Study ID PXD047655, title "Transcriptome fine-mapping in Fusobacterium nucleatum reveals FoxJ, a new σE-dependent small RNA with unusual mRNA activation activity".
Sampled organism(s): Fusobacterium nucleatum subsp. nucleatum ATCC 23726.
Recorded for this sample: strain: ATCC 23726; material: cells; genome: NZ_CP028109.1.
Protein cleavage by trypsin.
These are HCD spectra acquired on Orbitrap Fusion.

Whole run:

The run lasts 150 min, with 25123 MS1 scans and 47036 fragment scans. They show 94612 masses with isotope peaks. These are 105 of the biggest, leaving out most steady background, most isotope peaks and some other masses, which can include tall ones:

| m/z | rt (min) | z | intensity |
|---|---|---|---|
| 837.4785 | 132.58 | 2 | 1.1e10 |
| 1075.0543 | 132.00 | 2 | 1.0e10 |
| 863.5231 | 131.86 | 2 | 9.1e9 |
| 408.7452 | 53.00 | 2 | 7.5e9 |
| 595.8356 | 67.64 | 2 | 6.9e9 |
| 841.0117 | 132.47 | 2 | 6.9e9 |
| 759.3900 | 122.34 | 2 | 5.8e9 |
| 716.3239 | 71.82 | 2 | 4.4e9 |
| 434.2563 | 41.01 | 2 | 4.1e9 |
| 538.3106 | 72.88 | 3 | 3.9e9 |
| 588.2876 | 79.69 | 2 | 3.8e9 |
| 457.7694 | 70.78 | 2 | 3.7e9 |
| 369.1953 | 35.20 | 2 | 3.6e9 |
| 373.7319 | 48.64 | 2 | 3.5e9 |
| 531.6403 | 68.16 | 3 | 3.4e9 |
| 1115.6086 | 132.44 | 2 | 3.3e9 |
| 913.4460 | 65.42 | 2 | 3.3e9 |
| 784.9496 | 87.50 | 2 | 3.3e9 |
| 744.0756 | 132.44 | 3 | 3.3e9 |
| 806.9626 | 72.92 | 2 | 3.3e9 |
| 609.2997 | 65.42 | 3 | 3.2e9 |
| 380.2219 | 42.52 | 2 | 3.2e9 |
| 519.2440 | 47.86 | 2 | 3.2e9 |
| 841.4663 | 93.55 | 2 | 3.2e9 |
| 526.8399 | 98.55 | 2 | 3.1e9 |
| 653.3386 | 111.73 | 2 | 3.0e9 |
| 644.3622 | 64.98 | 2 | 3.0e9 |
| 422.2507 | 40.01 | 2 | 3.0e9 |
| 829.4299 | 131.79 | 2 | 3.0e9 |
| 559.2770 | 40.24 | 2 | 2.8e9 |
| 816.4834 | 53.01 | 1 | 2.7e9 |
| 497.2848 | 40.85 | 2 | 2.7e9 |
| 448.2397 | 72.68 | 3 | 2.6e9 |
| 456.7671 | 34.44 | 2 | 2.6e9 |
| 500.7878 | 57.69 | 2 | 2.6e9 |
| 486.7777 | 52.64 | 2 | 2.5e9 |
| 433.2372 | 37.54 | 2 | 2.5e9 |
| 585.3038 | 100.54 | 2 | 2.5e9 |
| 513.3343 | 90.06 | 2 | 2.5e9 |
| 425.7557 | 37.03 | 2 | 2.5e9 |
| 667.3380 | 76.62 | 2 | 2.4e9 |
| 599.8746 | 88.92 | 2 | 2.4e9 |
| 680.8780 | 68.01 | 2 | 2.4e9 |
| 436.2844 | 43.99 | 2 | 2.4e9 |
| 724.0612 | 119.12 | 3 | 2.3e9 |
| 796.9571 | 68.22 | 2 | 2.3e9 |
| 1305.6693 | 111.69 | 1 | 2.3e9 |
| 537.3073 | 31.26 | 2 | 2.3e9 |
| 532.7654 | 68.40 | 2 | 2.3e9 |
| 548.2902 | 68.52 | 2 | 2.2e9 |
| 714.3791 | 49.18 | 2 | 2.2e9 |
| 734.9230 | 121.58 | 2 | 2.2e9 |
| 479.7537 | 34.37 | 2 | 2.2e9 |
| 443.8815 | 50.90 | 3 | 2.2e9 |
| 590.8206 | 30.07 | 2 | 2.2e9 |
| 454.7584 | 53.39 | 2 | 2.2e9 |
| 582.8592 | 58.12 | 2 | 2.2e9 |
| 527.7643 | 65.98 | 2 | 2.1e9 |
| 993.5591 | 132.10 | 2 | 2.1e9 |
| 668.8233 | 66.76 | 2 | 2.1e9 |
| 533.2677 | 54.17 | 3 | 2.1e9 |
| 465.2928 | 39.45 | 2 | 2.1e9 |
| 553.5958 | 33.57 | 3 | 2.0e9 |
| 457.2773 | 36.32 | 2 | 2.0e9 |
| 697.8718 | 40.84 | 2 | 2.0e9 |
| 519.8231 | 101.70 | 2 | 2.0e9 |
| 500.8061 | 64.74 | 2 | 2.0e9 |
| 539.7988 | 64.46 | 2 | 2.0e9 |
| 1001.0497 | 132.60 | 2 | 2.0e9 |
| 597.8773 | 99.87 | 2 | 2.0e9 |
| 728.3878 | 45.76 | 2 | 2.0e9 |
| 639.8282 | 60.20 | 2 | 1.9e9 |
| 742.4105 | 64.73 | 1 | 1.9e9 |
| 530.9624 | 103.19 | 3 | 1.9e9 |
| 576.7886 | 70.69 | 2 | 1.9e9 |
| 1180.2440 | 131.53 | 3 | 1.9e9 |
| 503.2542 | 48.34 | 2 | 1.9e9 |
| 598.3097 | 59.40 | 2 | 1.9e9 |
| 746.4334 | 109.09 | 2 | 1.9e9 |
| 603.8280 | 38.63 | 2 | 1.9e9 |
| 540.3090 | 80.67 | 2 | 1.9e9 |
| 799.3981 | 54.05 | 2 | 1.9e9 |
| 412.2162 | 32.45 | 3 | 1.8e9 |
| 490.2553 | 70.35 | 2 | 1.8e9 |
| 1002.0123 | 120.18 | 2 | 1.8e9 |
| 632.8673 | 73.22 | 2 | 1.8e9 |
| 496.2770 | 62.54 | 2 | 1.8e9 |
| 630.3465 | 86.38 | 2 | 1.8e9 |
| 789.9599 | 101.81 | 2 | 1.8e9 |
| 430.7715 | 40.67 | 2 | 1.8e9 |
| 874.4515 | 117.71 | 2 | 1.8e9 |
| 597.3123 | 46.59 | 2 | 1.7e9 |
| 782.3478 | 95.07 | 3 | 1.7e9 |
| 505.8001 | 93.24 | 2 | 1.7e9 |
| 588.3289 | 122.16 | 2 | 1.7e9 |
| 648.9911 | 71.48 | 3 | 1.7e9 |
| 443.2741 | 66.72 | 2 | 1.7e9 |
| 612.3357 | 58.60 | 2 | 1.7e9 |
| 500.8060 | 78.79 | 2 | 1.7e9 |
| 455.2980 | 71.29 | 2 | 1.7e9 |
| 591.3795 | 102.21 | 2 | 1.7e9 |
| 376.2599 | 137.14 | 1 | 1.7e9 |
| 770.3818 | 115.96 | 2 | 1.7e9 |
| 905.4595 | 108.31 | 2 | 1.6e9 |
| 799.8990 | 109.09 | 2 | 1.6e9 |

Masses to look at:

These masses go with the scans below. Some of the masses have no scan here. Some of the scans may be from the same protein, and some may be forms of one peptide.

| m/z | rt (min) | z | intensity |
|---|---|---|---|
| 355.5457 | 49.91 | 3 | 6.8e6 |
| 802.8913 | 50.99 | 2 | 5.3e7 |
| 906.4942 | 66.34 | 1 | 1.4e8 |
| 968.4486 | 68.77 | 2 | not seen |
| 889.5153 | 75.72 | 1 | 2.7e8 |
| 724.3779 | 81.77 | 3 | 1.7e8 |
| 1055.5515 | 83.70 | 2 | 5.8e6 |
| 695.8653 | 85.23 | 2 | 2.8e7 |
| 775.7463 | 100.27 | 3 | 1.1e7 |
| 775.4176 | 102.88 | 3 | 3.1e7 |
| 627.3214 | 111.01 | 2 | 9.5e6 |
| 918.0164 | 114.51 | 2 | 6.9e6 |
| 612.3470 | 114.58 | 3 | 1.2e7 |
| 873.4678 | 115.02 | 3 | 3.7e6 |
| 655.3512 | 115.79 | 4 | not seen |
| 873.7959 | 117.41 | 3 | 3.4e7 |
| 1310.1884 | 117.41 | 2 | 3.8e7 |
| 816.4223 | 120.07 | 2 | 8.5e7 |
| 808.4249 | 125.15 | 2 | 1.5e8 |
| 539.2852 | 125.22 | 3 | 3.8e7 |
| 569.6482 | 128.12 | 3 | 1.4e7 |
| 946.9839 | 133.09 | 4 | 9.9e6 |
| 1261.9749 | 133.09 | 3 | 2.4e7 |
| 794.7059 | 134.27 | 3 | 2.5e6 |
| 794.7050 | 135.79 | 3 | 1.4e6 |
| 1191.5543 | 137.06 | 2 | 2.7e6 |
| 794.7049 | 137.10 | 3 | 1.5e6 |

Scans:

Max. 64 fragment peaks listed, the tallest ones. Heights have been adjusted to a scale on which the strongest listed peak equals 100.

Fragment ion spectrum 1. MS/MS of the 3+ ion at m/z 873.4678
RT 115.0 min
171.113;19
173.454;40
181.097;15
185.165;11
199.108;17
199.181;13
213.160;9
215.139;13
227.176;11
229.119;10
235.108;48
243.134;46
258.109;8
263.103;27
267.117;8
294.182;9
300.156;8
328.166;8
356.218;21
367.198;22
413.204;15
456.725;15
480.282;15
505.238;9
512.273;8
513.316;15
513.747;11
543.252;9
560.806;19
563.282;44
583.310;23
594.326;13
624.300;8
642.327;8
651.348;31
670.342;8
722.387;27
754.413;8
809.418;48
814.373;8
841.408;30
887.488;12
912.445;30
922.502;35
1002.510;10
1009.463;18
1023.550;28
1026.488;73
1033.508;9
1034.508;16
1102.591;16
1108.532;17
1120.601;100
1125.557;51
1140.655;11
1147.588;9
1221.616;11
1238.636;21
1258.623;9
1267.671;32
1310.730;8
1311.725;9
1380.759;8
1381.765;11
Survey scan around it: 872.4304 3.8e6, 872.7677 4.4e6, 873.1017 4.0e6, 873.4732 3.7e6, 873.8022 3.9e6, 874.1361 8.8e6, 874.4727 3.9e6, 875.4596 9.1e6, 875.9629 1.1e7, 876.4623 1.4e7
Assignments: 367.198 y3 +GYK | 480.282 y4 +I | 594.326 y5 +N | 651.348 y6 +G | 722.387 y7 +A | 809.418 y8 +S | 922.502 y9 +L | 1023.550 y10 +T | 512.273 y10 2+ | 1120.601 y11 +P | 560.806 y11 2+ | 1267.671 y12 +F | 1380.759 y13 +I | 583.310 b6 | 670.342 b7 +S | 841.408 b9 +GN | 912.445 b10 +A | 1026.488 b11 +N | 1125.557 b12 +V | 1238.636 b13 +L | 1102.591 y11-H2O | 1009.463 b11-NH3 | 1108.532 b12-NH3 | 1221.616 b13-NH3 | 171.113 int(IG) | 181.097 int(PT-H2O) | 185.165 int(VL-CO) | 199.108 int(PT) | 199.181 int(LI-CO) | 213.160 int(VL) | 215.139 int(TL) | 227.176 int(LI) | 413.204 int(PLSD) | 1381.765 y13 13C
Shortlist:
1. APLSDVSGNANVLIFPTLSAGNIGYK (0.98)

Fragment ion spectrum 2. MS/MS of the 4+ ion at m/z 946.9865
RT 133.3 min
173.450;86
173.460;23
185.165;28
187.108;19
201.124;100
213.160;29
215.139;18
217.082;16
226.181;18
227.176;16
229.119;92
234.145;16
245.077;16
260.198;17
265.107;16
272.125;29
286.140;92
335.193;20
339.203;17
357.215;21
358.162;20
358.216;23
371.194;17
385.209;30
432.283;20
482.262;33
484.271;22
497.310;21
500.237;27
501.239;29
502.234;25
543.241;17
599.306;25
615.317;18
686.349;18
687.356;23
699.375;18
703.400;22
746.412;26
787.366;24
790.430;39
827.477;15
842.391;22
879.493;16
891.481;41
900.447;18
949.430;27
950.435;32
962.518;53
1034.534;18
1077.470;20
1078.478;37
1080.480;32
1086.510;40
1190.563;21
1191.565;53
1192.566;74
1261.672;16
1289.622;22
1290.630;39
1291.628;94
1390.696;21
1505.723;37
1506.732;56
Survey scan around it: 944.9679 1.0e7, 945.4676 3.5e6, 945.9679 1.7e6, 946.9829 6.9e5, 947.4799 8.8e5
Assignments: 260.198 y2 +IK | 432.283 y4 +TA | 703.400 y7 +AAE | 790.430 y8 +S | 891.481 y9 +T | 962.518 y10 +A | 1261.672 y13 +ADI | 229.119 b2 +DL | 746.412 b7 | 502.234 b5-H2O | 615.317 b6-H2O | 201.124 a2 | 272.125 int(AAE) | 286.140 int(PTS) | 358.216 int(IPF) | 371.194 int(EQL) | 543.241 int(PTSEQ)
Shortlist:
1. DLFGSILVFGDC(cam)SVIPFPTSEQLADIATSAAETAIK as its M+1 isotope (0.90)

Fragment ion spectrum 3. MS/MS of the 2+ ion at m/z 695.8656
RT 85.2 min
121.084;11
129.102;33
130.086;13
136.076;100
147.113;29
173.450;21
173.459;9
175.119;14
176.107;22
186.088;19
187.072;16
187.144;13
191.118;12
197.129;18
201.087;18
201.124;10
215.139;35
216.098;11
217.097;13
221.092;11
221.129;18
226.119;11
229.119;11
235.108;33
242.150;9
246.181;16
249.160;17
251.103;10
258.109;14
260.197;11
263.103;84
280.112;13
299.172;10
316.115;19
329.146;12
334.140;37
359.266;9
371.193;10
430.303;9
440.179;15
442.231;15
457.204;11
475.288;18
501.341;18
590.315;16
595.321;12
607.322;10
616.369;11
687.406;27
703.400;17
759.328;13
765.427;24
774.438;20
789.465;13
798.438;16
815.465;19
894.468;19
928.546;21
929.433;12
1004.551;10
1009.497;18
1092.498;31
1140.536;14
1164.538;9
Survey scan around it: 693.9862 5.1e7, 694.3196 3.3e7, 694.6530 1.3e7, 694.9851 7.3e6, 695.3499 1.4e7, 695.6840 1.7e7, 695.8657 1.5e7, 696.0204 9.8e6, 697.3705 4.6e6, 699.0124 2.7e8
Assignments: 147.113 y1 +K | 246.181 y2 +V | 359.266 y3 +L | 430.303 y4 +A | 501.341 y5 +A | 616.369 y6 +D | 687.406 y7 +A | 815.465 y8 +Q | 928.546 y9 +L | 263.103 b2 +FD | 334.140 b3 +A | 129.102 y1-H2O | 130.086 y1-NH3 | 798.438 y8-NH3 | 235.108 a2 | 258.109 int(ADA) | 316.115 int(DAE) | 329.146 int(ADAA) | 371.193 int(ELQ) | 442.231 int(AELQ)
Shortlist:
1. FDAELQADAALVK (0.99)

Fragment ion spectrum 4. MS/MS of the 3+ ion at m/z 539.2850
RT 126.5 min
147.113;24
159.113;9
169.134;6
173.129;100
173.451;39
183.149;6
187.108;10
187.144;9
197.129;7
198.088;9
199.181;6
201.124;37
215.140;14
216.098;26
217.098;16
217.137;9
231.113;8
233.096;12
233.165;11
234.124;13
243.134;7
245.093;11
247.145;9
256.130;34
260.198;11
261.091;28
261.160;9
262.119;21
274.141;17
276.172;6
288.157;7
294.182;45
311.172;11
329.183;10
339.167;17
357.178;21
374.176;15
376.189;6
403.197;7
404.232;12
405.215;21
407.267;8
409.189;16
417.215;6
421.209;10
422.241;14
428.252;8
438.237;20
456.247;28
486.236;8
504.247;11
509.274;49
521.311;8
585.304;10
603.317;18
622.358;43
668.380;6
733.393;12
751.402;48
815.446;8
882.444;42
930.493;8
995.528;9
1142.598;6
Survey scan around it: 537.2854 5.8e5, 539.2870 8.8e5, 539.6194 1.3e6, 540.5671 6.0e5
Assignments: 147.113 y1 +K | 294.182 y2 +F | 422.241 y3 +Q | 509.274 y4 +S | 622.358 y5 +L | 751.402 y6 +E | 882.444 y7 +M | 995.528 y8 +I | 1142.598 y9 +F | 201.124 b2 +TV | 288.157 b3 +S | 276.172 y2-H2O | 404.232 y3-H2O | 405.215 y3-NH3 | 733.393 y6-H2O | 357.178 b4-H2O | 456.247 b5-H2O | 603.317 b6-H2O | 173.129 a2 | 159.113 int(VS-CO) | 187.108 int(VS) | 198.088 int(SQ-H2O) | 215.140 int(EL-CO) | 216.098 int(SQ) | 233.096 int(ME-CO) | 233.165 int(FI-CO) | 243.134 int(EL) | 247.145 int(VF) | 256.130 int(VSS-H2O) | 261.091 int(ME) | 261.160 int(FI) | 274.141 int(VSS) | 311.172 int(LSQ-H2O) | 329.183 int(LSQ) | 374.176 int(IME) | 421.209 int(SSVF)
Shortlist:
1. TVSSVFIMELSQFK (0.99)
Probably mixed in: FNFFNFLK, 2+, precursor 538.78. Ions: 260.198 y2 | 262.119 b2 | 407.267 y3 | 409.189 b3 | 521.311 y4 | 668.380 y5 | 815.446 y6

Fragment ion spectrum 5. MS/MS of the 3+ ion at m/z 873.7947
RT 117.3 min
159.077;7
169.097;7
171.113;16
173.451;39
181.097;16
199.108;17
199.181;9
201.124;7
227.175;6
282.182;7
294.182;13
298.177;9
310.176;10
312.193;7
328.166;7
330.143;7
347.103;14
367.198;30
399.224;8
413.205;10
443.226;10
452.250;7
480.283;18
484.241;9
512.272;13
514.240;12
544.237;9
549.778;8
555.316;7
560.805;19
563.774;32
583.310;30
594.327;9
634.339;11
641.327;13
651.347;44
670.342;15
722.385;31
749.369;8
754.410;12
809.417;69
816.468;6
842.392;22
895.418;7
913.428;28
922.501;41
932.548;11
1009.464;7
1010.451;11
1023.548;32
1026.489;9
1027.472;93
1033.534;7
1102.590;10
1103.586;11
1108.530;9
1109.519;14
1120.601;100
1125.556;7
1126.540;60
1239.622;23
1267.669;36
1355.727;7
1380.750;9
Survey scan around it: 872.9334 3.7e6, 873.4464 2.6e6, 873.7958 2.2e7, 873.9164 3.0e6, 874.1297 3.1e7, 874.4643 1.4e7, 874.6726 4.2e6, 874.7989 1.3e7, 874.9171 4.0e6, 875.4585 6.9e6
Against scan 1, this peptide measures about 0.98 Da heavier. Recurring here: scan 1's y7, y8, y9, y10, y11, y11 2+, y12 and y13. Moved by the same mass: that scan's b9 to 842.392, b10 to 913.428, b11 to 1027.472, b12 to 1126.540, b13 to 1239.622.
Assignments: 310.176 y2 +YK | 367.198 y3 +G | 480.283 y4 +I | 594.327 y5 +N | 651.347 y6 +G | 722.385 y7 +A | 809.417 y8 +S | 922.501 y9 +L | 1023.548 y10 +T | 1120.601 y11 +P | 560.805 y11 2+ | 1267.669 y12 +F | 634.339 y12 2+ | 1380.750 y13 +I | 169.097 b2 +AP | 282.182 b3 +L | 484.241 b5 +SD | 583.310 b6 +V | 670.342 b7 +S | 842.392 b9 +GN(deam) | 913.428 b10 +A | 1027.472 b11 +N | 1126.540 b12 +V | 1239.622 b13 +L | 1102.590 y11-H2O | 895.418 b10-H2O | 1009.464 b11-H2O | 1010.451 b11-NH3 | 1108.530 b12-H2O | 1109.519 b12-NH3 | 555.316 a6 | 159.077 int(SA) | 171.113 int(IG) | 181.097 int(PT-H2O) | 199.108 int(PT) | 199.181 int(LI-CO) | 201.124 int(LS) | 227.175 int(LI) | 294.182 int(PTL-H2O) | 298.177 int(PLS) | 312.193 int(PTL) | 330.143 int(SAGN) | 399.224 int(PTLS) | 413.205 int(PLSD) | 512.272 int(PLSDV) | 1103.586 y11-H2O 13C
Shortlist:
1. APLSDVSGN(deam)ANVLIFPTLSAGNIGYK (0.95)

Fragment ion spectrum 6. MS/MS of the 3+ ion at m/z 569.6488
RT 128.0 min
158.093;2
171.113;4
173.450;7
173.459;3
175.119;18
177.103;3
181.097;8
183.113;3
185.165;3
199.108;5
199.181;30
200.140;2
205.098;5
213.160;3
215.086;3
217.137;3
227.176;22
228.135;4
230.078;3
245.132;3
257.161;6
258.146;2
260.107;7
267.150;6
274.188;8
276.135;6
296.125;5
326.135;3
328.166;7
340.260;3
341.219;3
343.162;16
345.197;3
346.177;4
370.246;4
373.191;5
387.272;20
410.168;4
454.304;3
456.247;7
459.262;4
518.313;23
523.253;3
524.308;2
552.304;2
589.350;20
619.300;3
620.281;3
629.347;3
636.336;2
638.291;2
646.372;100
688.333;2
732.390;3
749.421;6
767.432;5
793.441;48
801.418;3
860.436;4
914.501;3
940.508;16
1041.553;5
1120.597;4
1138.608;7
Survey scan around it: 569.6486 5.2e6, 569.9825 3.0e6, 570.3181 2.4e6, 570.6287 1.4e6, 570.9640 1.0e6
Assignments: 175.119 y1 +R | 274.188 y2 +V | 387.272 y3 +L | 518.313 y4 +M | 589.350 y5 +A | 646.372 y6 +G | 793.441 y7 +F | 940.508 y8 +F | 1041.553 y9 +T | 1138.608 y10 +P | 227.176 b2 +IL | 340.260 b3 +L | 454.304 b4 +N | 767.432 b7 +DPT | 914.501 b8 +F | 158.093 y1-NH3 | 257.161 y2-NH3 | 370.246 y3-NH3 | 629.347 y6-NH3 | 1120.597 y10-H2O | 552.304 b5-NH3 | 749.421 b7-H2O | 199.181 a2 | 171.113 int(PT-CO) | 177.103 int(FG-CO) | 181.097 int(PT-H2O) | 185.165 int(LV-CO) | 199.108 int(PT) | 200.140 int(LN-CO) | 205.098 int(FG) | 213.160 int(LV) | 217.137 int(ML-CO) | 228.135 int(LN) | 230.078 int(ND) | 245.132 int(ML) | 260.107 int(GAM) | 276.135 int(FGA) | 328.166 int(PTF-H2O) | 341.219 int(LLN) | 343.162 int(LND) | 346.177 int(PTF) | 373.191 int(GAML) | 456.247 int(LLND)
Shortlist:
1. ILLNDPTFFGAMLVR (0.99)

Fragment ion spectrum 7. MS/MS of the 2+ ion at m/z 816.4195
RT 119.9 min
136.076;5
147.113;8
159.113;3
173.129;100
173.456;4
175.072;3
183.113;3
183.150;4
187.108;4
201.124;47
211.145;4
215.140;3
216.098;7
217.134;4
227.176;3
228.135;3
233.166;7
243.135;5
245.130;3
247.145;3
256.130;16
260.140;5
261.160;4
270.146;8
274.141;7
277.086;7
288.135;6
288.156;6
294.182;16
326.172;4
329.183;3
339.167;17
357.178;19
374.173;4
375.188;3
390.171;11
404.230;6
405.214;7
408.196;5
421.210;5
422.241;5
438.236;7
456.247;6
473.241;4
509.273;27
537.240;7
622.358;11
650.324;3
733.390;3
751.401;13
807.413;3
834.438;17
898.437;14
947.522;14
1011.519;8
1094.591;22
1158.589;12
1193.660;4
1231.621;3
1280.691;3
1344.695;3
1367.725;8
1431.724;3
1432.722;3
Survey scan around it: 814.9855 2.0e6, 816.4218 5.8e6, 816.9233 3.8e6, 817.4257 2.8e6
Against scan 4, this peptide measures about 15.99 Da heavier. The peaks in common include scan 4's b2, b3, y1, y2, y3, y4, y5 and y6. Moved by the same mass: that scan's y7 to 898.437, y8 to 1011.519, y9 to 1158.589.
Assignments: 147.113 y1 +K | 294.182 y2 +F | 422.241 y3 +Q | 509.273 y4 +S | 622.358 y5 +L | 751.401 y6 +E | 898.437 y7 +M(ox) | 1011.519 y8 +I | 1158.589 y9 +F | 1344.695 y11 +SV | 1431.724 y12 +S | 201.124 b2 +TV | 288.156 b3 +S | 375.188 b4 +S | 404.230 y3-H2O | 405.214 y3-NH3 | 733.390 y6-H2O | 834.438 y7-CH4SO | 947.522 y8-CH4SO | 1094.591 y9-CH4SO | 1193.660 y10-CH4SO | 1280.691 y11-CH4SO | 1367.725 y12-CH4SO | 183.113 b2-H2O | 270.146 b3-H2O | 357.178 b4-H2O | 456.247 b5-H2O | 173.129 a2 | 807.413 p-H2O 2+ | 159.113 int(VS-CO) | 175.072 int(SS) | 187.108 int(VS) | 215.140 int(EL-CO) | 216.098 int(SQ) | 233.166 int(FI-CO) | 243.135 int(EL) | 247.145 int(VF) | 256.130 int(VSS-H2O) | 261.160 int(FI) | 274.141 int(VSS) | 277.086 int(M(ox)E) | 329.183 int(LSQ) | 390.171 int(IM(ox)E) | 408.196 int(FIM(ox)) | 421.210 int(SSVF) | 537.240 int(FIM(ox)E) | 1432.722 y12 13C
Shortlist:
1. TVSSVFIM(ox)ELSQFK (0.99)

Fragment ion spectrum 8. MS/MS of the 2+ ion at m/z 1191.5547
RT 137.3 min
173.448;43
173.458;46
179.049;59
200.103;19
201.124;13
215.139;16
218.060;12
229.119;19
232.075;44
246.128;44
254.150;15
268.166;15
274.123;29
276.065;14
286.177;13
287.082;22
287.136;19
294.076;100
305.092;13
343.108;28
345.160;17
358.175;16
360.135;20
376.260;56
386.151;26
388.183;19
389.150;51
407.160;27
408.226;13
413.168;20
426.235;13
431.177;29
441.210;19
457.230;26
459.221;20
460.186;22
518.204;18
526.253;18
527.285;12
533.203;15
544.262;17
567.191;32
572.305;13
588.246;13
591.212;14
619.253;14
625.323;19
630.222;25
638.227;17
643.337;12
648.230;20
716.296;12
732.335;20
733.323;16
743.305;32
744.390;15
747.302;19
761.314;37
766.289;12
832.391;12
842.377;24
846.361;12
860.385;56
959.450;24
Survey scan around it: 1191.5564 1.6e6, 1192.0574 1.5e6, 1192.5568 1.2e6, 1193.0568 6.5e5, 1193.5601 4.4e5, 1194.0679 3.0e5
Assignments: 179.049 y1 +C(cam) | 294.076 y2 +D | 407.160 y3 +I | 567.191 y4 +C(cam) | 638.227 y5 +A | 766.289 y6 +Q | 218.060 b2 +GC(cam) | 305.092 b3 +S | 533.203 b5 +VE | 648.230 b6 +D | 761.314 b7 +I | 860.385 b8 +V | 959.450 b9 +V | 276.065 y2-H2O | 389.150 y3-H2O | 287.082 b3-H2O | 386.151 b4-H2O | 630.222 b6-H2O | 743.305 b7-H2O | 842.377 b8-H2O | 733.323 a7 | 832.391 a8 | 200.103 int(AQ) | 201.124 int(VE-CO) | 215.139 int(LT) | 229.119 int(VE) | 232.075 int(AC(cam)) | 246.128 int(C(cam)I-CO) | 268.166 int(LTA-H2O) | 274.123 int(C(cam)I) | 286.177 int(LTA) | 287.136 int(SAQ) | 345.160 int(AC(cam)I) | 358.175 int(SAQA) | 360.135 int(QAC(cam)) | 388.183 int(TSAQ) | 431.177 int(SVED) | 457.230 int(VEDI) | 460.186 int(AC(cam)ID)
Shortlist:
1. GC(cam)SVEDIVVLTAITSAQAC(cam)IDC(cam) (0.99)

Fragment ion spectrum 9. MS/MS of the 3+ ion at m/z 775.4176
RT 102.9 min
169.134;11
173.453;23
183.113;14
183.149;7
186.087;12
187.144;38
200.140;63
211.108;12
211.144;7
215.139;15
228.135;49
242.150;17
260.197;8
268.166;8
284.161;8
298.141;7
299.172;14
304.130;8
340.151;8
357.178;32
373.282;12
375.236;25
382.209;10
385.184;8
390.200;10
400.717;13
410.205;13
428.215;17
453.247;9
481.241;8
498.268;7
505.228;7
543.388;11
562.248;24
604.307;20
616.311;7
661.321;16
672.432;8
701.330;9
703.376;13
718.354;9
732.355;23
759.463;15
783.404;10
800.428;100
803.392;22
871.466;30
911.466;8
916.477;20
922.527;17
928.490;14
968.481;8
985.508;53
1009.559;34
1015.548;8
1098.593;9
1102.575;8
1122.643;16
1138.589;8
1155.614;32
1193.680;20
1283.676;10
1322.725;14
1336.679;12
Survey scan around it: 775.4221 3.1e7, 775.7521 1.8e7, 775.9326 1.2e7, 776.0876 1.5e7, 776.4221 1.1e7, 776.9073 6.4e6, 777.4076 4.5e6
Assignments: 375.236 y3 +LSR | 604.307 y5 +ND | 703.376 y6 +V | 800.428 y7 +P | 400.717 y7 2+ | 871.466 y8 +A | 985.508 y9 +N | 1098.593 y10 +L | 1155.614 y11 +G | 1283.676 y12 +Q | 242.150 b3 +LAG | 498.268 b6 +ANA | 718.354 b8 +YG | 928.490 b10 +PI | 783.404 y7-NH3 | 968.481 y9-NH3 | 1138.589 y11-NH3 | 410.205 b5-NH3 | 481.241 b6-NH3 | 701.330 b8-NH3 | 911.466 b10-NH3 | 1322.725 b14-NH3 | 183.149 int(PI-CO) | 186.087 int(AN) | 200.140 int(LN-CO) | 211.144 int(PI) | 228.135 int(LN) | 268.166 int(GPI) | 299.172 int(IQG) | 382.209 int(NAPV)
Shortlist:
1. LAGANAYGPIIQGLNAPVNDLSR (0.99)

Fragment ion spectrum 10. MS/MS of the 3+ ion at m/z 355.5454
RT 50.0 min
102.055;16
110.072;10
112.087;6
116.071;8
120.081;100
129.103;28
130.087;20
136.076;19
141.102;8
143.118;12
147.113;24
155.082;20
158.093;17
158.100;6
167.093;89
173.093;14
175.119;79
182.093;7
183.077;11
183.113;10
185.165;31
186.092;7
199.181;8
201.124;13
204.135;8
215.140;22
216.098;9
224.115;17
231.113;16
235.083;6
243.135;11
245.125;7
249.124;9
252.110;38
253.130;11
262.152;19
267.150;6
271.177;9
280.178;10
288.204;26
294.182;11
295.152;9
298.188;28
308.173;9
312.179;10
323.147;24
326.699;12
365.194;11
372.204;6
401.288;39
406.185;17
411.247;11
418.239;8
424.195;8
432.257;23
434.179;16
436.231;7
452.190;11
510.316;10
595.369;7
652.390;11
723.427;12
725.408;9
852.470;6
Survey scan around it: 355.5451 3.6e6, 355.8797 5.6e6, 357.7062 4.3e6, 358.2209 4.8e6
Assignments: 175.119 y1 +R | 288.204 y2 +L | 401.288 y3 +I | 595.369 y4 +H(cam) | 298.188 y4 2+ | 652.390 y5 +G | 326.699 y5 2+ | 723.427 y6 +A | 852.470 y7 +E | 158.093 y1-NH3 | 271.177 y2-NH3 | 185.165 a2 | 323.147 int(AGH(cam)) | 365.194 int(GH(cam)I) | 436.231 int(AGH(cam)I) | 452.190 int(EAGH(cam)) | 102.055 imm E | 110.072 imm H | 112.087 imm R-NH3
Shortlist:
1. VIEAGH(cam)ILR (0.90)

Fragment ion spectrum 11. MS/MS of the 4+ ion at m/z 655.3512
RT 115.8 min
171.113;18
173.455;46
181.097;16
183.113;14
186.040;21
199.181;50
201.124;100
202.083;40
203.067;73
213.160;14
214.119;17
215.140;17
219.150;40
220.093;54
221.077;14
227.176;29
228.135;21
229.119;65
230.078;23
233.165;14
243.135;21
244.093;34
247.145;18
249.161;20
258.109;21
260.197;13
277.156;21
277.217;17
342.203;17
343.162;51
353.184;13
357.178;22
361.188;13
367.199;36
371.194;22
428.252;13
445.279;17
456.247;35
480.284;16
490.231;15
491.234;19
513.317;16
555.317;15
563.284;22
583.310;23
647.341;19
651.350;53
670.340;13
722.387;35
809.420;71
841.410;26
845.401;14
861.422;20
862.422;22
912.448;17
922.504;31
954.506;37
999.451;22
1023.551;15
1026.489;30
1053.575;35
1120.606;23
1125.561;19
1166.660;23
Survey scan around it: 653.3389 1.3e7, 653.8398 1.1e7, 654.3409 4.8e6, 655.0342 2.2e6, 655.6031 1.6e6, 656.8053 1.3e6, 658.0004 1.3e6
The same neutral mass as scan 1, in a different charge state. Recurring here: scan 1's y3, y4, y6, y7, y8, y9, y10 and y11.
Assignments: 367.199 y3 +GYK | 480.284 y4 +I | 651.350 y6 +GN | 722.387 y7 +A | 809.420 y8 +S | 922.504 y9 +L | 1023.551 y10 +T | 1120.606 y11 +P | 583.310 b6 | 670.340 b7 +S | 841.410 b9 +GN | 912.448 b10 +A | 1026.489 b11 +N | 1125.561 b12 +V | 353.184 y7-NH3 2+ | 555.317 a6
Shortlist:
1. APLSDVSGNANVLIFPTLSAGNIGYK (0.99)

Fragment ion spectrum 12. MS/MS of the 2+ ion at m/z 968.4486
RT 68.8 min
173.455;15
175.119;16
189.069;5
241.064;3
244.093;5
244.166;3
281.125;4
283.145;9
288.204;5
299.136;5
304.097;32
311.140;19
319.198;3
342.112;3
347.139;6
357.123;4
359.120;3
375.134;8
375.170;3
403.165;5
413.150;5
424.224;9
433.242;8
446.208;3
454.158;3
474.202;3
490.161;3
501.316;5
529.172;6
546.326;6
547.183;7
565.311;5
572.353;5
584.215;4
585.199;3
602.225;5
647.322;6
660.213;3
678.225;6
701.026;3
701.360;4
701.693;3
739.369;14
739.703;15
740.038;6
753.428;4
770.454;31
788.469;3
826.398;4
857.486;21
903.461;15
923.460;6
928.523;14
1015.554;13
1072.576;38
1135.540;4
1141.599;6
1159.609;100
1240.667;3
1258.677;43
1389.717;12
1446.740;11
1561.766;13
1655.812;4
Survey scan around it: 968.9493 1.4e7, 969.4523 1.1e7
Assignments: 175.119 y1 +R | 288.204 y2 +L | 501.316 y4 +NV | 572.353 y5 +A | 770.454 y7 +PT | 857.486 y8 +S | 928.523 y9 +A | 1015.554 y10 +S | 1072.576 y11 +G | 1159.609 y12 +S | 1258.677 y13 +V | 1389.717 y14 +M | 1446.740 y15 +G | 1561.766 y16 +D | 189.069 b2 +MG | 304.097 b3 +D | 375.134 b4 +A | 490.161 b5 +D | 547.183 b6 +G | 678.225 b7 +M | 753.428 y7-NH3 | 1141.599 y12-H2O | 1240.667 y13-H2O | 357.123 b4-H2O | 529.172 b6-H2O | 660.213 b7-H2O | 347.139 a4 | 244.093 int(GDA) | 359.120 int(GDAD) | 375.170 int(GMVS) | 403.165 int(DGMV)
Shortlist:
1. MGDADGMVSGSASPTANVLR (0.99)

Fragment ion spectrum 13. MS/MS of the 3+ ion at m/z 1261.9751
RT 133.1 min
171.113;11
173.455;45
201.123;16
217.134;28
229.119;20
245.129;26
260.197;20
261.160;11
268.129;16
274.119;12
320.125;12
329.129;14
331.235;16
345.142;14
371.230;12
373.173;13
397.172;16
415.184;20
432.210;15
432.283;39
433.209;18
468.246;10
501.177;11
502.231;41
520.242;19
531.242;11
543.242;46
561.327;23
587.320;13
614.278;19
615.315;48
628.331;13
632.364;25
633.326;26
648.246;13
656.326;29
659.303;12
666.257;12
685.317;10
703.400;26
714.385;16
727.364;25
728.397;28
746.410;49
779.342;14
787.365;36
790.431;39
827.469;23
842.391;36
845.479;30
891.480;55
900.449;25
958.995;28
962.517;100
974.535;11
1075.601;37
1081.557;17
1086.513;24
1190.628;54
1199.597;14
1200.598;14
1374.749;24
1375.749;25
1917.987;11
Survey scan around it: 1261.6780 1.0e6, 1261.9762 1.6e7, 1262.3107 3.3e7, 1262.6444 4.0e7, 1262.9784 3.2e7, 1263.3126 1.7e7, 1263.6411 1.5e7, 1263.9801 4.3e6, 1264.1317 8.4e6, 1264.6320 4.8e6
Assignments: 260.197 y2 +IK | 331.235 y3 +A | 432.283 y4 +T | 561.327 y5 +E | 632.364 y6 +A | 703.400 y7 +A | 790.431 y8 +S | 891.480 y9 +T | 962.517 y10 +A | 1075.601 y11 +I | 1190.628 y12 +D | 1374.749 y14 +LA | 958.995 y19 2+ | 229.119 b2 +DL | 433.209 b4 +FG | 520.242 b5 +S | 633.326 b6 +I | 746.410 b7 +L | 845.479 b8 +V | 502.231 b5-H2O | 615.315 b6-H2O | 728.397 b7-H2O | 827.469 b8-H2O | 974.535 b9-H2O | 201.123 a2 | 217.134 int(PF-CO) | 245.129 int(PF) | 261.160 int(LF) | 320.125 int(FGD) | 345.142 int(SEQ) | 371.230 int(GSIL) | 373.173 int(AAET) | 415.184 int(PTSE) | 543.242 int(PTSEQ) | 656.326 int(PTSEQL) | 659.303 int(PFPTSE) | 1375.749 y14 13C
Shortlist:
1. DLFGSILVFGDC(cam)SVIPFPTSEQLADIATSAAETAIK (0.99)

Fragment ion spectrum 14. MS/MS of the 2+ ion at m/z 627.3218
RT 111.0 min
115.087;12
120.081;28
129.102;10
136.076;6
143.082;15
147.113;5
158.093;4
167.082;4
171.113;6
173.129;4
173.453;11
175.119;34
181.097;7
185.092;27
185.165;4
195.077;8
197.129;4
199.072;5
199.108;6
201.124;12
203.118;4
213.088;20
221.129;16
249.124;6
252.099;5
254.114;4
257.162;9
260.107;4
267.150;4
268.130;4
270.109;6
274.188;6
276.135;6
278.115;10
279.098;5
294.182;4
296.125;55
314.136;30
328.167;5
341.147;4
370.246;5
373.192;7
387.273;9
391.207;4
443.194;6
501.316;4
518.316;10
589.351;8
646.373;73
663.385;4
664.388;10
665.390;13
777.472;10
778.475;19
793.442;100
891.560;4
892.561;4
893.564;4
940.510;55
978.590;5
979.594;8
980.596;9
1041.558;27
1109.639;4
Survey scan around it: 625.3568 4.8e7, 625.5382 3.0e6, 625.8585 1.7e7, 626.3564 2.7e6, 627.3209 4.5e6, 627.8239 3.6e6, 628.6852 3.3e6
Relative to scan 6, the neutral mass is about 453.30 Da lighter. The peaks in common include that scan's y2, y3, y4, y5, y6, y7, y8 and y9. Shifted by that mass: that scan's b7 to 314.136 (b3 here).
Assignments: 175.119 y1 +R | 274.188 y2 +V | 387.273 y3 +L | 518.316 y4 +M | 589.351 y5 +A | 646.373 y6 +G | 793.442 y7 +F | 940.510 y8 +F | 1041.558 y9 +T | 213.088 b2 +DP | 314.136 b3 +T | 158.093 y1-NH3 | 257.162 y2-NH3 | 370.246 y3-NH3 | 195.077 b2-H2O | 296.125 b3-H2O | 443.194 b4-H2O | 185.092 a2 | 171.113 int(PT-CO) | 181.097 int(PT-H2O) | 199.108 int(PT) | 221.129 int(TF-CO) | 249.124 int(TF) | 260.107 int(GAM) | 276.135 int(FGA) | 373.192 int(GAML) | 120.081 imm F
Shortlist:
1. DPTFFGAMLVR (0.99)

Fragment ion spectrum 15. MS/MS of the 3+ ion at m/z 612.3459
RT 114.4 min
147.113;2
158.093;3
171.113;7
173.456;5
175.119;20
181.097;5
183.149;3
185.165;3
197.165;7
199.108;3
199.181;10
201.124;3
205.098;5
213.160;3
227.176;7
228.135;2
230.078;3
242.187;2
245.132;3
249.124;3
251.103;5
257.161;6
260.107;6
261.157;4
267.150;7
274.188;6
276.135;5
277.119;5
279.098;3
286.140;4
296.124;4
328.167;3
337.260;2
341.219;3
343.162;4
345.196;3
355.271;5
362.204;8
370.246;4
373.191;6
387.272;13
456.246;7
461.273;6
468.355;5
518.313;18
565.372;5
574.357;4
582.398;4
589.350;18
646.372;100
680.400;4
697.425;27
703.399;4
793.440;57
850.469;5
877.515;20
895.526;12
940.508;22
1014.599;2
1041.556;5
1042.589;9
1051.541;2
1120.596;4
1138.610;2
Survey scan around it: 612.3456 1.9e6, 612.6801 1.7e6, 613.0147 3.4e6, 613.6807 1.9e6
Compared with scan 6, the neutral mass is about 128.09 Da heavier. The peaks in common include scan 6's y3, y4, y5, y6, y7, y8, y9 and y10. Moved by the same mass: scan 6's b2 to 355.271 (b3 here), b3 to 468.355 (b4 here), b4 to 582.398 (b5 here), b7 to 895.526 (b8 here), b8 to 1042.589 (b9 here).
Assignments: 175.119 y1 +R | 274.188 y2 +V | 387.272 y3 +L | 518.313 y4 +M | 589.350 y5 +A | 646.372 y6 +G | 793.440 y7 +F | 940.508 y8 +F | 1041.556 y9 +T | 1138.610 y10 +P | 242.187 b2 +KI | 355.271 b3 +L | 468.355 b4 +L | 582.398 b5 +N | 697.425 b6 +D | 895.526 b8 +PT | 1042.589 b9 +F | 158.093 y1-NH3 | 257.161 y2-NH3 | 370.246 y3-NH3 | 1120.596 y10-H2O | 337.260 b3-H2O | 565.372 b5-NH3 | 680.400 b6-NH3 | 877.515 b8-H2O | 1014.599 a9 | 171.113 int(PT-CO) | 181.097 int(PT-H2O) | 185.165 int(LV-CO) | 199.108 int(PT) | 199.181 int(IL-CO) | 205.098 int(FG) | 213.160 int(LV) | 227.176 int(IL) | 228.135 int(LN) | 230.078 int(ND) | 245.132 int(ML) | 249.124 int(TF) | 260.107 int(GAM) | 276.135 int(FGA) | 341.219 int(LLN) | 343.162 int(LND) | 373.191 int(GAML) | 456.246 int(LLND)
Shortlist:
1. KILLNDPTFFGAMLVR (0.99)

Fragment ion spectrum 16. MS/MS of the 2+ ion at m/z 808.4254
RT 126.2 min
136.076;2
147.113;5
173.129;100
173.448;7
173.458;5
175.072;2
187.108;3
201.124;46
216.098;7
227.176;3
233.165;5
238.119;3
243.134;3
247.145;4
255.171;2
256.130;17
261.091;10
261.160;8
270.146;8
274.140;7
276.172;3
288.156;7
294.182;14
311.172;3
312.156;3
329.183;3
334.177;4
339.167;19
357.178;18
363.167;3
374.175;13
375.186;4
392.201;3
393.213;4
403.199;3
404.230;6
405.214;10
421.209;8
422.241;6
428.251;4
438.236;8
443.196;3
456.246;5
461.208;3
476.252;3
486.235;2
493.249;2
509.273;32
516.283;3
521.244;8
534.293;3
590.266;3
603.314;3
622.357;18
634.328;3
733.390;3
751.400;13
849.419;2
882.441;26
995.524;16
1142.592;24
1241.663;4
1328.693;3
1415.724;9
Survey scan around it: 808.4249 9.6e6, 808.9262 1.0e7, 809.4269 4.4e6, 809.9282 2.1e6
The same neutral mass as scan 4, at another charge and at about the same time. Recurring here: scan 4's y2, y3, y4, y5, y6, y7, y8 and y9.
Assignments: 147.113 y1 +K | 294.182 y2 +F | 422.241 y3 +Q | 509.273 y4 +S | 622.357 y5 +L | 751.400 y6 +E | 882.441 y7 +M | 995.524 y8 +I | 1142.592 y9 +F | 1241.663 y10 +V | 1328.693 y11 +S | 1415.724 y12 +S | 201.124 b2 +TV | 288.156 b3 +S | 375.186 b4 +S | 276.172 y2-H2O | 404.230 y3-H2O | 405.214 y3-NH3 | 733.390 y6-H2O | 270.146 b3-H2O | 357.178 b4-H2O | 456.246 b5-H2O | 603.314 b6-H2O | 173.129 a2 | 175.072 int(SS) | 187.108 int(VS) | 216.098 int(SQ) | 233.165 int(FI-CO) | 243.134 int(EL) | 247.145 int(VF) | 256.130 int(VSS-H2O) | 261.091 int(ME) | 261.160 int(FI) | 274.140 int(VSS) | 311.172 int(LSQ-H2O) | 329.183 int(LSQ) | 334.177 int(SVF) | 363.167 int(SQF) | 374.175 int(IME) | 392.201 int(FIM) | 421.209 int(SSVF) | 461.208 int(MELS) | 476.252 int(LSQF) | 521.244 int(FIME)
Shortlist:
1. TVSSVFIMELSQFK (0.99)

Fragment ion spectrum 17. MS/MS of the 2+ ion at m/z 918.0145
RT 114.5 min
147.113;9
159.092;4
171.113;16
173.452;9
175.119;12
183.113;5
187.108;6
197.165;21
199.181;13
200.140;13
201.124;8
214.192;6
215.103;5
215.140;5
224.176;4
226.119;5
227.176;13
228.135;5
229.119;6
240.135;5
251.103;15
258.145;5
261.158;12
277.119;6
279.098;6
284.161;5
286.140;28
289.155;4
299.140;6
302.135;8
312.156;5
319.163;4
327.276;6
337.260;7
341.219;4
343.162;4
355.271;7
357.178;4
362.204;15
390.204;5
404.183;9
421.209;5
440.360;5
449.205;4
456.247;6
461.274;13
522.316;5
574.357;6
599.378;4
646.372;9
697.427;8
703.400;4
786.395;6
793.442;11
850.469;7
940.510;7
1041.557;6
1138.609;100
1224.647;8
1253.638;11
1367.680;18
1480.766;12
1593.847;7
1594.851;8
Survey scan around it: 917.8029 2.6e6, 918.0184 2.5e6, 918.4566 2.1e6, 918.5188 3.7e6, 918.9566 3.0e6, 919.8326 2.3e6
The same neutral mass as scan 15, in a different charge state and at about the same time. The peaks in common include that scan's b3, b6, y1, y6, y7, y8, y9 and y10.
Assignments: 175.119 y1 +R | 646.372 y6 | 793.442 y7 +F | 940.510 y8 +F | 1041.557 y9 +T | 1138.609 y10 +P | 1253.638 y11 +D | 1367.680 y12 +N | 1480.766 y13 +L | 1593.847 y14 +L | 355.271 b3 +KIL | 697.427 b6 +LND | 224.176 b2-H2O | 337.260 b3-H2O | 214.192 a2 | 327.276 a3 | 341.219 int(LLN) | 343.162 int(LND) | 456.247 int(LLND) | 1594.851 y14 13C
Shortlist:
1. KILLNDPTFFGAMLVR (0.99)
Probably mixed in: GLDYYSSTVFEIVTNK, 2+, precursor 918.46. Ions: 147.113 y1 | 171.113 b2 | 261.158 y2 | 286.140 b3 | 362.204 y3 | 449.205 b4 | 461.274 y4 | 574.357 y5 | 703.400 y6 | 850.469 y7 | 1224.647 y11

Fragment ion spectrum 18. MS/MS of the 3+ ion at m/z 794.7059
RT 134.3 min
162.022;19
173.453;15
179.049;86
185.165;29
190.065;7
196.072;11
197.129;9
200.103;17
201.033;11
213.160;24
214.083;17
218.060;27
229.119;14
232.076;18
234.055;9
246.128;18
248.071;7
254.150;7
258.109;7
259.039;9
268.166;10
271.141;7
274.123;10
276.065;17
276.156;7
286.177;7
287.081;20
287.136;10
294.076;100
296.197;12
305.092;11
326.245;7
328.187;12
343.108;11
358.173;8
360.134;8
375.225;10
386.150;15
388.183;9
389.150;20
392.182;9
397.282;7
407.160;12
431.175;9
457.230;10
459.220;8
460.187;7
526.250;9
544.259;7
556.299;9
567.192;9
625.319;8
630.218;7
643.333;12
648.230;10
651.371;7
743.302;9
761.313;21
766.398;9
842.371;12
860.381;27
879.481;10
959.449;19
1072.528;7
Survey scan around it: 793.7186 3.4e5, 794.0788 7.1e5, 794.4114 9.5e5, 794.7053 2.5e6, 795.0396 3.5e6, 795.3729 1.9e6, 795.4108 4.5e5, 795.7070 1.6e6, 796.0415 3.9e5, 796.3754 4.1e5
Same neutral mass as scan 8, in a different charge state, but 3 min earlier. The peaks in common include that scan's b6, b7, b8, b9, y1, y2, y3 and y4.
Assignments: 179.049 y1 +C(cam) | 294.076 y2 +D | 407.160 y3 +I | 567.192 y4 +C(cam) | 218.060 b2 +GC(cam) | 305.092 b3 +S | 648.230 b6 +VED | 761.313 b7 +I | 860.381 b8 +V | 959.449 b9 +V | 1072.528 b10 +L | 276.065 y2-H2O | 389.150 y3-H2O | 287.081 b3-H2O | 386.150 b4-H2O | 630.218 b6-H2O | 743.302 b7-H2O | 842.371 b8-H2O | 190.065 a2 | 185.165 int(IV-CO) | 200.103 int(AQ) | 213.160 int(IV) | 229.119 int(VE) | 232.076 int(AC(cam)) | 246.128 int(C(cam)I-CO) | 248.071 int(C(cam)S) | 268.166 int(LTA-H2O) | 271.141 int(AQA) | 274.123 int(C(cam)I) | 286.177 int(LTA) | 287.136 int(SAQ) | 328.187 int(DIV) | 358.173 int(SAQA) | 360.134 int(QAC(cam)) | 388.183 int(TSAQ) | 431.175 int(SVED) | 457.230 int(VEDI) | 460.187 int(AC(cam)ID)
Shortlist:
1. GC(cam)SVEDIVVLTAITSAQAC(cam)IDC(cam) (0.99)

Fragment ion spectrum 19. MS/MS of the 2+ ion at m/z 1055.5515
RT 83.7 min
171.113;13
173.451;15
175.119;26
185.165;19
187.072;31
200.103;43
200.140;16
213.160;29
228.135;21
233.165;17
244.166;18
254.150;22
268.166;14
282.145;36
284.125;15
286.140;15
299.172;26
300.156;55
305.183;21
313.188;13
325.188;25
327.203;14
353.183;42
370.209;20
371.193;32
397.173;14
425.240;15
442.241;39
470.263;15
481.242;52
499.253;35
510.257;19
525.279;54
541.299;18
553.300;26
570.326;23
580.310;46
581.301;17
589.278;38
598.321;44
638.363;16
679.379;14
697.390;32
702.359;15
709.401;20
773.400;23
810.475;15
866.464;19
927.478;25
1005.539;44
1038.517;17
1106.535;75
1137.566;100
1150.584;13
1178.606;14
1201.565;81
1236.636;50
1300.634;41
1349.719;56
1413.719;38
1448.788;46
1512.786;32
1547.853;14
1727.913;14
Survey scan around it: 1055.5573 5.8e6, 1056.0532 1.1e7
Assignments: 305.183 y3 +SAK | 442.241 y4 +H | 589.278 y5 +M(ox) | 702.359 y6 +I | 773.400 y7 +A | 1201.565 y11 | 1300.634 y12 +V | 1413.719 y13 +L | 1512.786 y14 +V | 187.072 b2 +EG | 300.156 b3 +L | 371.193 b4 +A | 499.253 b5 +Q | 598.321 b6 +V | 697.390 b7 +V | 810.475 b8 +L | 200.140 y2-H2O | 525.279 y5-CH4SO | 638.363 y6-CH4SO | 709.401 y7-CH4SO | 1137.566 y11-CH4SO | 1236.636 y12-CH4SO | 1349.719 y13-CH4SO | 1448.788 y14-CH4SO | 1547.853 y15-CH4SO | 282.145 b3-H2O | 353.183 b4-H2O | 481.242 b5-H2O | 580.310 b6-H2O | 679.379 b7-H2O | 570.326 a6 | 171.113 int(GL) | 185.165 int(VL-CO) | 200.103 int(AQ) | 213.160 int(VL) | 228.135 int(QV) | 299.172 int(AQV) | 313.188 int(LAQ) | 327.203 int(QVV) | 370.209 int(GLAQ)
Shortlist:
1. EGLAQVVLVGNQEAIM(ox)HSAK (0.99)

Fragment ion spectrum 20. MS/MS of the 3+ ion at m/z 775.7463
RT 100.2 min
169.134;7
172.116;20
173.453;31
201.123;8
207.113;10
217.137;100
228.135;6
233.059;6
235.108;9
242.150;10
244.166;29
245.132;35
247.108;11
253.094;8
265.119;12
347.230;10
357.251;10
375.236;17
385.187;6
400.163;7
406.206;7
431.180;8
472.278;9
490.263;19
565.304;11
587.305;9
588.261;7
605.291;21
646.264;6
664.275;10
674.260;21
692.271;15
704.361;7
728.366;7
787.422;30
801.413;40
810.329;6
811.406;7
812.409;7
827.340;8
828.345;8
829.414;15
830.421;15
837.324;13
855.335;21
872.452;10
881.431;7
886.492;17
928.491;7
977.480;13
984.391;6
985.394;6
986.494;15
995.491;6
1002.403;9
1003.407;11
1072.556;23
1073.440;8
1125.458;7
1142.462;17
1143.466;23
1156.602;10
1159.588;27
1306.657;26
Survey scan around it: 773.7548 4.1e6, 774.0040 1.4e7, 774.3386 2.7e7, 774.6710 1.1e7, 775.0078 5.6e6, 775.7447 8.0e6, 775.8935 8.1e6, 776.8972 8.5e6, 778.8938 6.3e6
Against scan 9, this peptide measures about 0.99 Da heavier. The peaks in common include scan 9's b3, b10 and y3. Shifted by that mass: that scan's y5 to 605.291, y6 to 704.361, y7 to 801.413, y8 to 872.452, y9 to 986.494.
Assignments: 375.236 y3 +LSR | 490.263 y4 +D | 605.291 y5 +N(deam) | 704.361 y6 +V | 801.413 y7 +P | 872.452 y8 +A | 986.494 y9 +N | 1156.602 y11 +GL | 242.150 b3 +LAG | 928.491 b10 | 588.261 y5-NH3
Shortlist:
1. LAGANAYGPIIQGLNAPVN(deam)DLSR (0.90)

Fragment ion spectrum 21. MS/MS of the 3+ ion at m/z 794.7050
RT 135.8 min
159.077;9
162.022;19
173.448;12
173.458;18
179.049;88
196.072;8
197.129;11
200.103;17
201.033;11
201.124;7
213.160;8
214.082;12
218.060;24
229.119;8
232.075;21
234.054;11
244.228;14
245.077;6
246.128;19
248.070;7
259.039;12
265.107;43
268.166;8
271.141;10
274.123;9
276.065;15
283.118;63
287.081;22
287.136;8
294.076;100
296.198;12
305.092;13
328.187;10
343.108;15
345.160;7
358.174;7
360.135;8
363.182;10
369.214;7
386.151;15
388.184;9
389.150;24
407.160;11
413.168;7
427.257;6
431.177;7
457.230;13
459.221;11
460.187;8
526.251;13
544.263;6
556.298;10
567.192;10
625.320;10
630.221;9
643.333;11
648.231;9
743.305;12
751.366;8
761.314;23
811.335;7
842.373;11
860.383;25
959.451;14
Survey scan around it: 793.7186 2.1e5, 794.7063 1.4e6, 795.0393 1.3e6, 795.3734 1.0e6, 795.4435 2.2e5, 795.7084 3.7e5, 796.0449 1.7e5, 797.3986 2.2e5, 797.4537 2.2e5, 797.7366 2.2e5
The same neutral mass as scan 8, in a different charge state. The peaks in common include scan 8's b6, b7, b8, b9, y1, y2, y3 and y4.
Assignments: 179.049 y1 +C(cam) | 294.076 y2 +D | 407.160 y3 +I | 567.192 y4 +C(cam) | 218.060 b2 +GC(cam) | 305.092 b3 +S | 648.231 b6 +VED | 761.314 b7 +I | 860.383 b8 +V | 959.451 b9 +V | 276.065 y2-H2O | 389.150 y3-H2O | 287.081 b3-H2O | 386.151 b4-H2O | 630.221 b6-H2O | 743.305 b7-H2O | 842.373 b8-H2O | 159.077 int(SA) | 200.103 int(AQ) | 201.124 int(VE-CO) | 213.160 int(IV) | 229.119 int(VE) | 232.075 int(AC(cam)) | 245.077 int(ED) | 246.128 int(C(cam)I-CO) | 248.070 int(C(cam)S) | 271.141 int(AQA) | 274.123 int(C(cam)I) | 287.136 int(SAQ) | 328.187 int(DIV) | 345.160 int(AC(cam)I) | 358.174 int(SAQA) | 360.135 int(QAC(cam)) | 388.184 int(TSAQ) | 427.257 int(DIVV) | 431.177 int(SVED) | 457.230 int(VEDI) | 460.187 int(AC(cam)ID)
Shortlist:
1. GC(cam)SVEDIVVLTAITSAQAC(cam)IDC(cam) (0.90)

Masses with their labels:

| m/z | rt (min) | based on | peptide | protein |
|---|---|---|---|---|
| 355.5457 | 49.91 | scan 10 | VIEAGH(cam)ILR | pta |
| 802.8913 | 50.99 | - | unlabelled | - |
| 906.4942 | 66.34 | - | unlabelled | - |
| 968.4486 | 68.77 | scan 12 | MGDADGMVSGSASPTANVLR | pta |
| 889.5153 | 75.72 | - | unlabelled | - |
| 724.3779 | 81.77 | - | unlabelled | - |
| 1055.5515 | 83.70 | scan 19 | EGLAQVVLVGNQEAIM(ox)HSAK | pta |
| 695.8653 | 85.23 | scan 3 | FDAELQADAALVK | pta |
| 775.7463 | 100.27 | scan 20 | LAGANAYGPIIQGLNAPVN(deam)DLSR | pta |
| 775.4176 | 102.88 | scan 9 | LAGANAYGPIIQGLNAPVNDLSR | pta |
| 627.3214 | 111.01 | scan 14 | DPTFFGAMLVR | pta |
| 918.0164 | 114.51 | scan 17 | KILLNDPTFFGAMLVR | pta |
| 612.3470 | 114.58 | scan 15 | KILLNDPTFFGAMLVR | pta |
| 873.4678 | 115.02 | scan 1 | APLSDVSGNANVLIFPTLSAGNIGYK | pta |
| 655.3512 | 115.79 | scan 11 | APLSDVSGNANVLIFPTLSAGNIGYK | pta |
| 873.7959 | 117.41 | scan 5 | APLSDVSGN(deam)ANVLIFPTLSAGNIGYK | pta |
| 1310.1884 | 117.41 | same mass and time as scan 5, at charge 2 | APLSDVSGN(deam)ANVLIFPTLSAGNIGYK | pta |
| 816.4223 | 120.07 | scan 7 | TVSSVFIM(ox)ELSQFK | pta |
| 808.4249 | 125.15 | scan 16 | TVSSVFIMELSQFK | pta |
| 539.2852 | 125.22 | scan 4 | TVSSVFIMELSQFK | pta |
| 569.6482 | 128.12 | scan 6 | ILLNDPTFFGAMLVR | pta |
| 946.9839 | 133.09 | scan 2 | DLFGSILVFGDC(cam)SVIPFPTSEQLADIATSAAETAIK as its M+1 isotope | pta |
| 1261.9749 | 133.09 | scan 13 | DLFGSILVFGDC(cam)SVIPFPTSEQLADIATSAAETAIK | pta |
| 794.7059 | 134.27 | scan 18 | GC(cam)SVEDIVVLTAITSAQAC(cam)IDC(cam) | pta |
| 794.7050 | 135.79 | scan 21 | GC(cam)SVEDIVVLTAITSAQAC(cam)IDC(cam) | pta |
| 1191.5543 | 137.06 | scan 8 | GC(cam)SVEDIVVLTAITSAQAC(cam)IDC(cam) | pta |
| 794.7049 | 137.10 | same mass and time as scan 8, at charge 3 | GC(cam)SVEDIVVLTAITSAQAC(cam)IDC(cam) | pta |

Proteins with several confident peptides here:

- Scans 1, 2, 3, 4, 5, 6, 7, 8, 9, 10, 11, 12, 13, 14, 15, 16, 17, 18, 19, 20 and 21: 12 peptides of Phosphate acetyltransferase (pta, D5RD20). These scans cover residues 38-57, 100-135, 149-198, 225-233, 241-253, 260-285 and 290-334 of its 334 residues.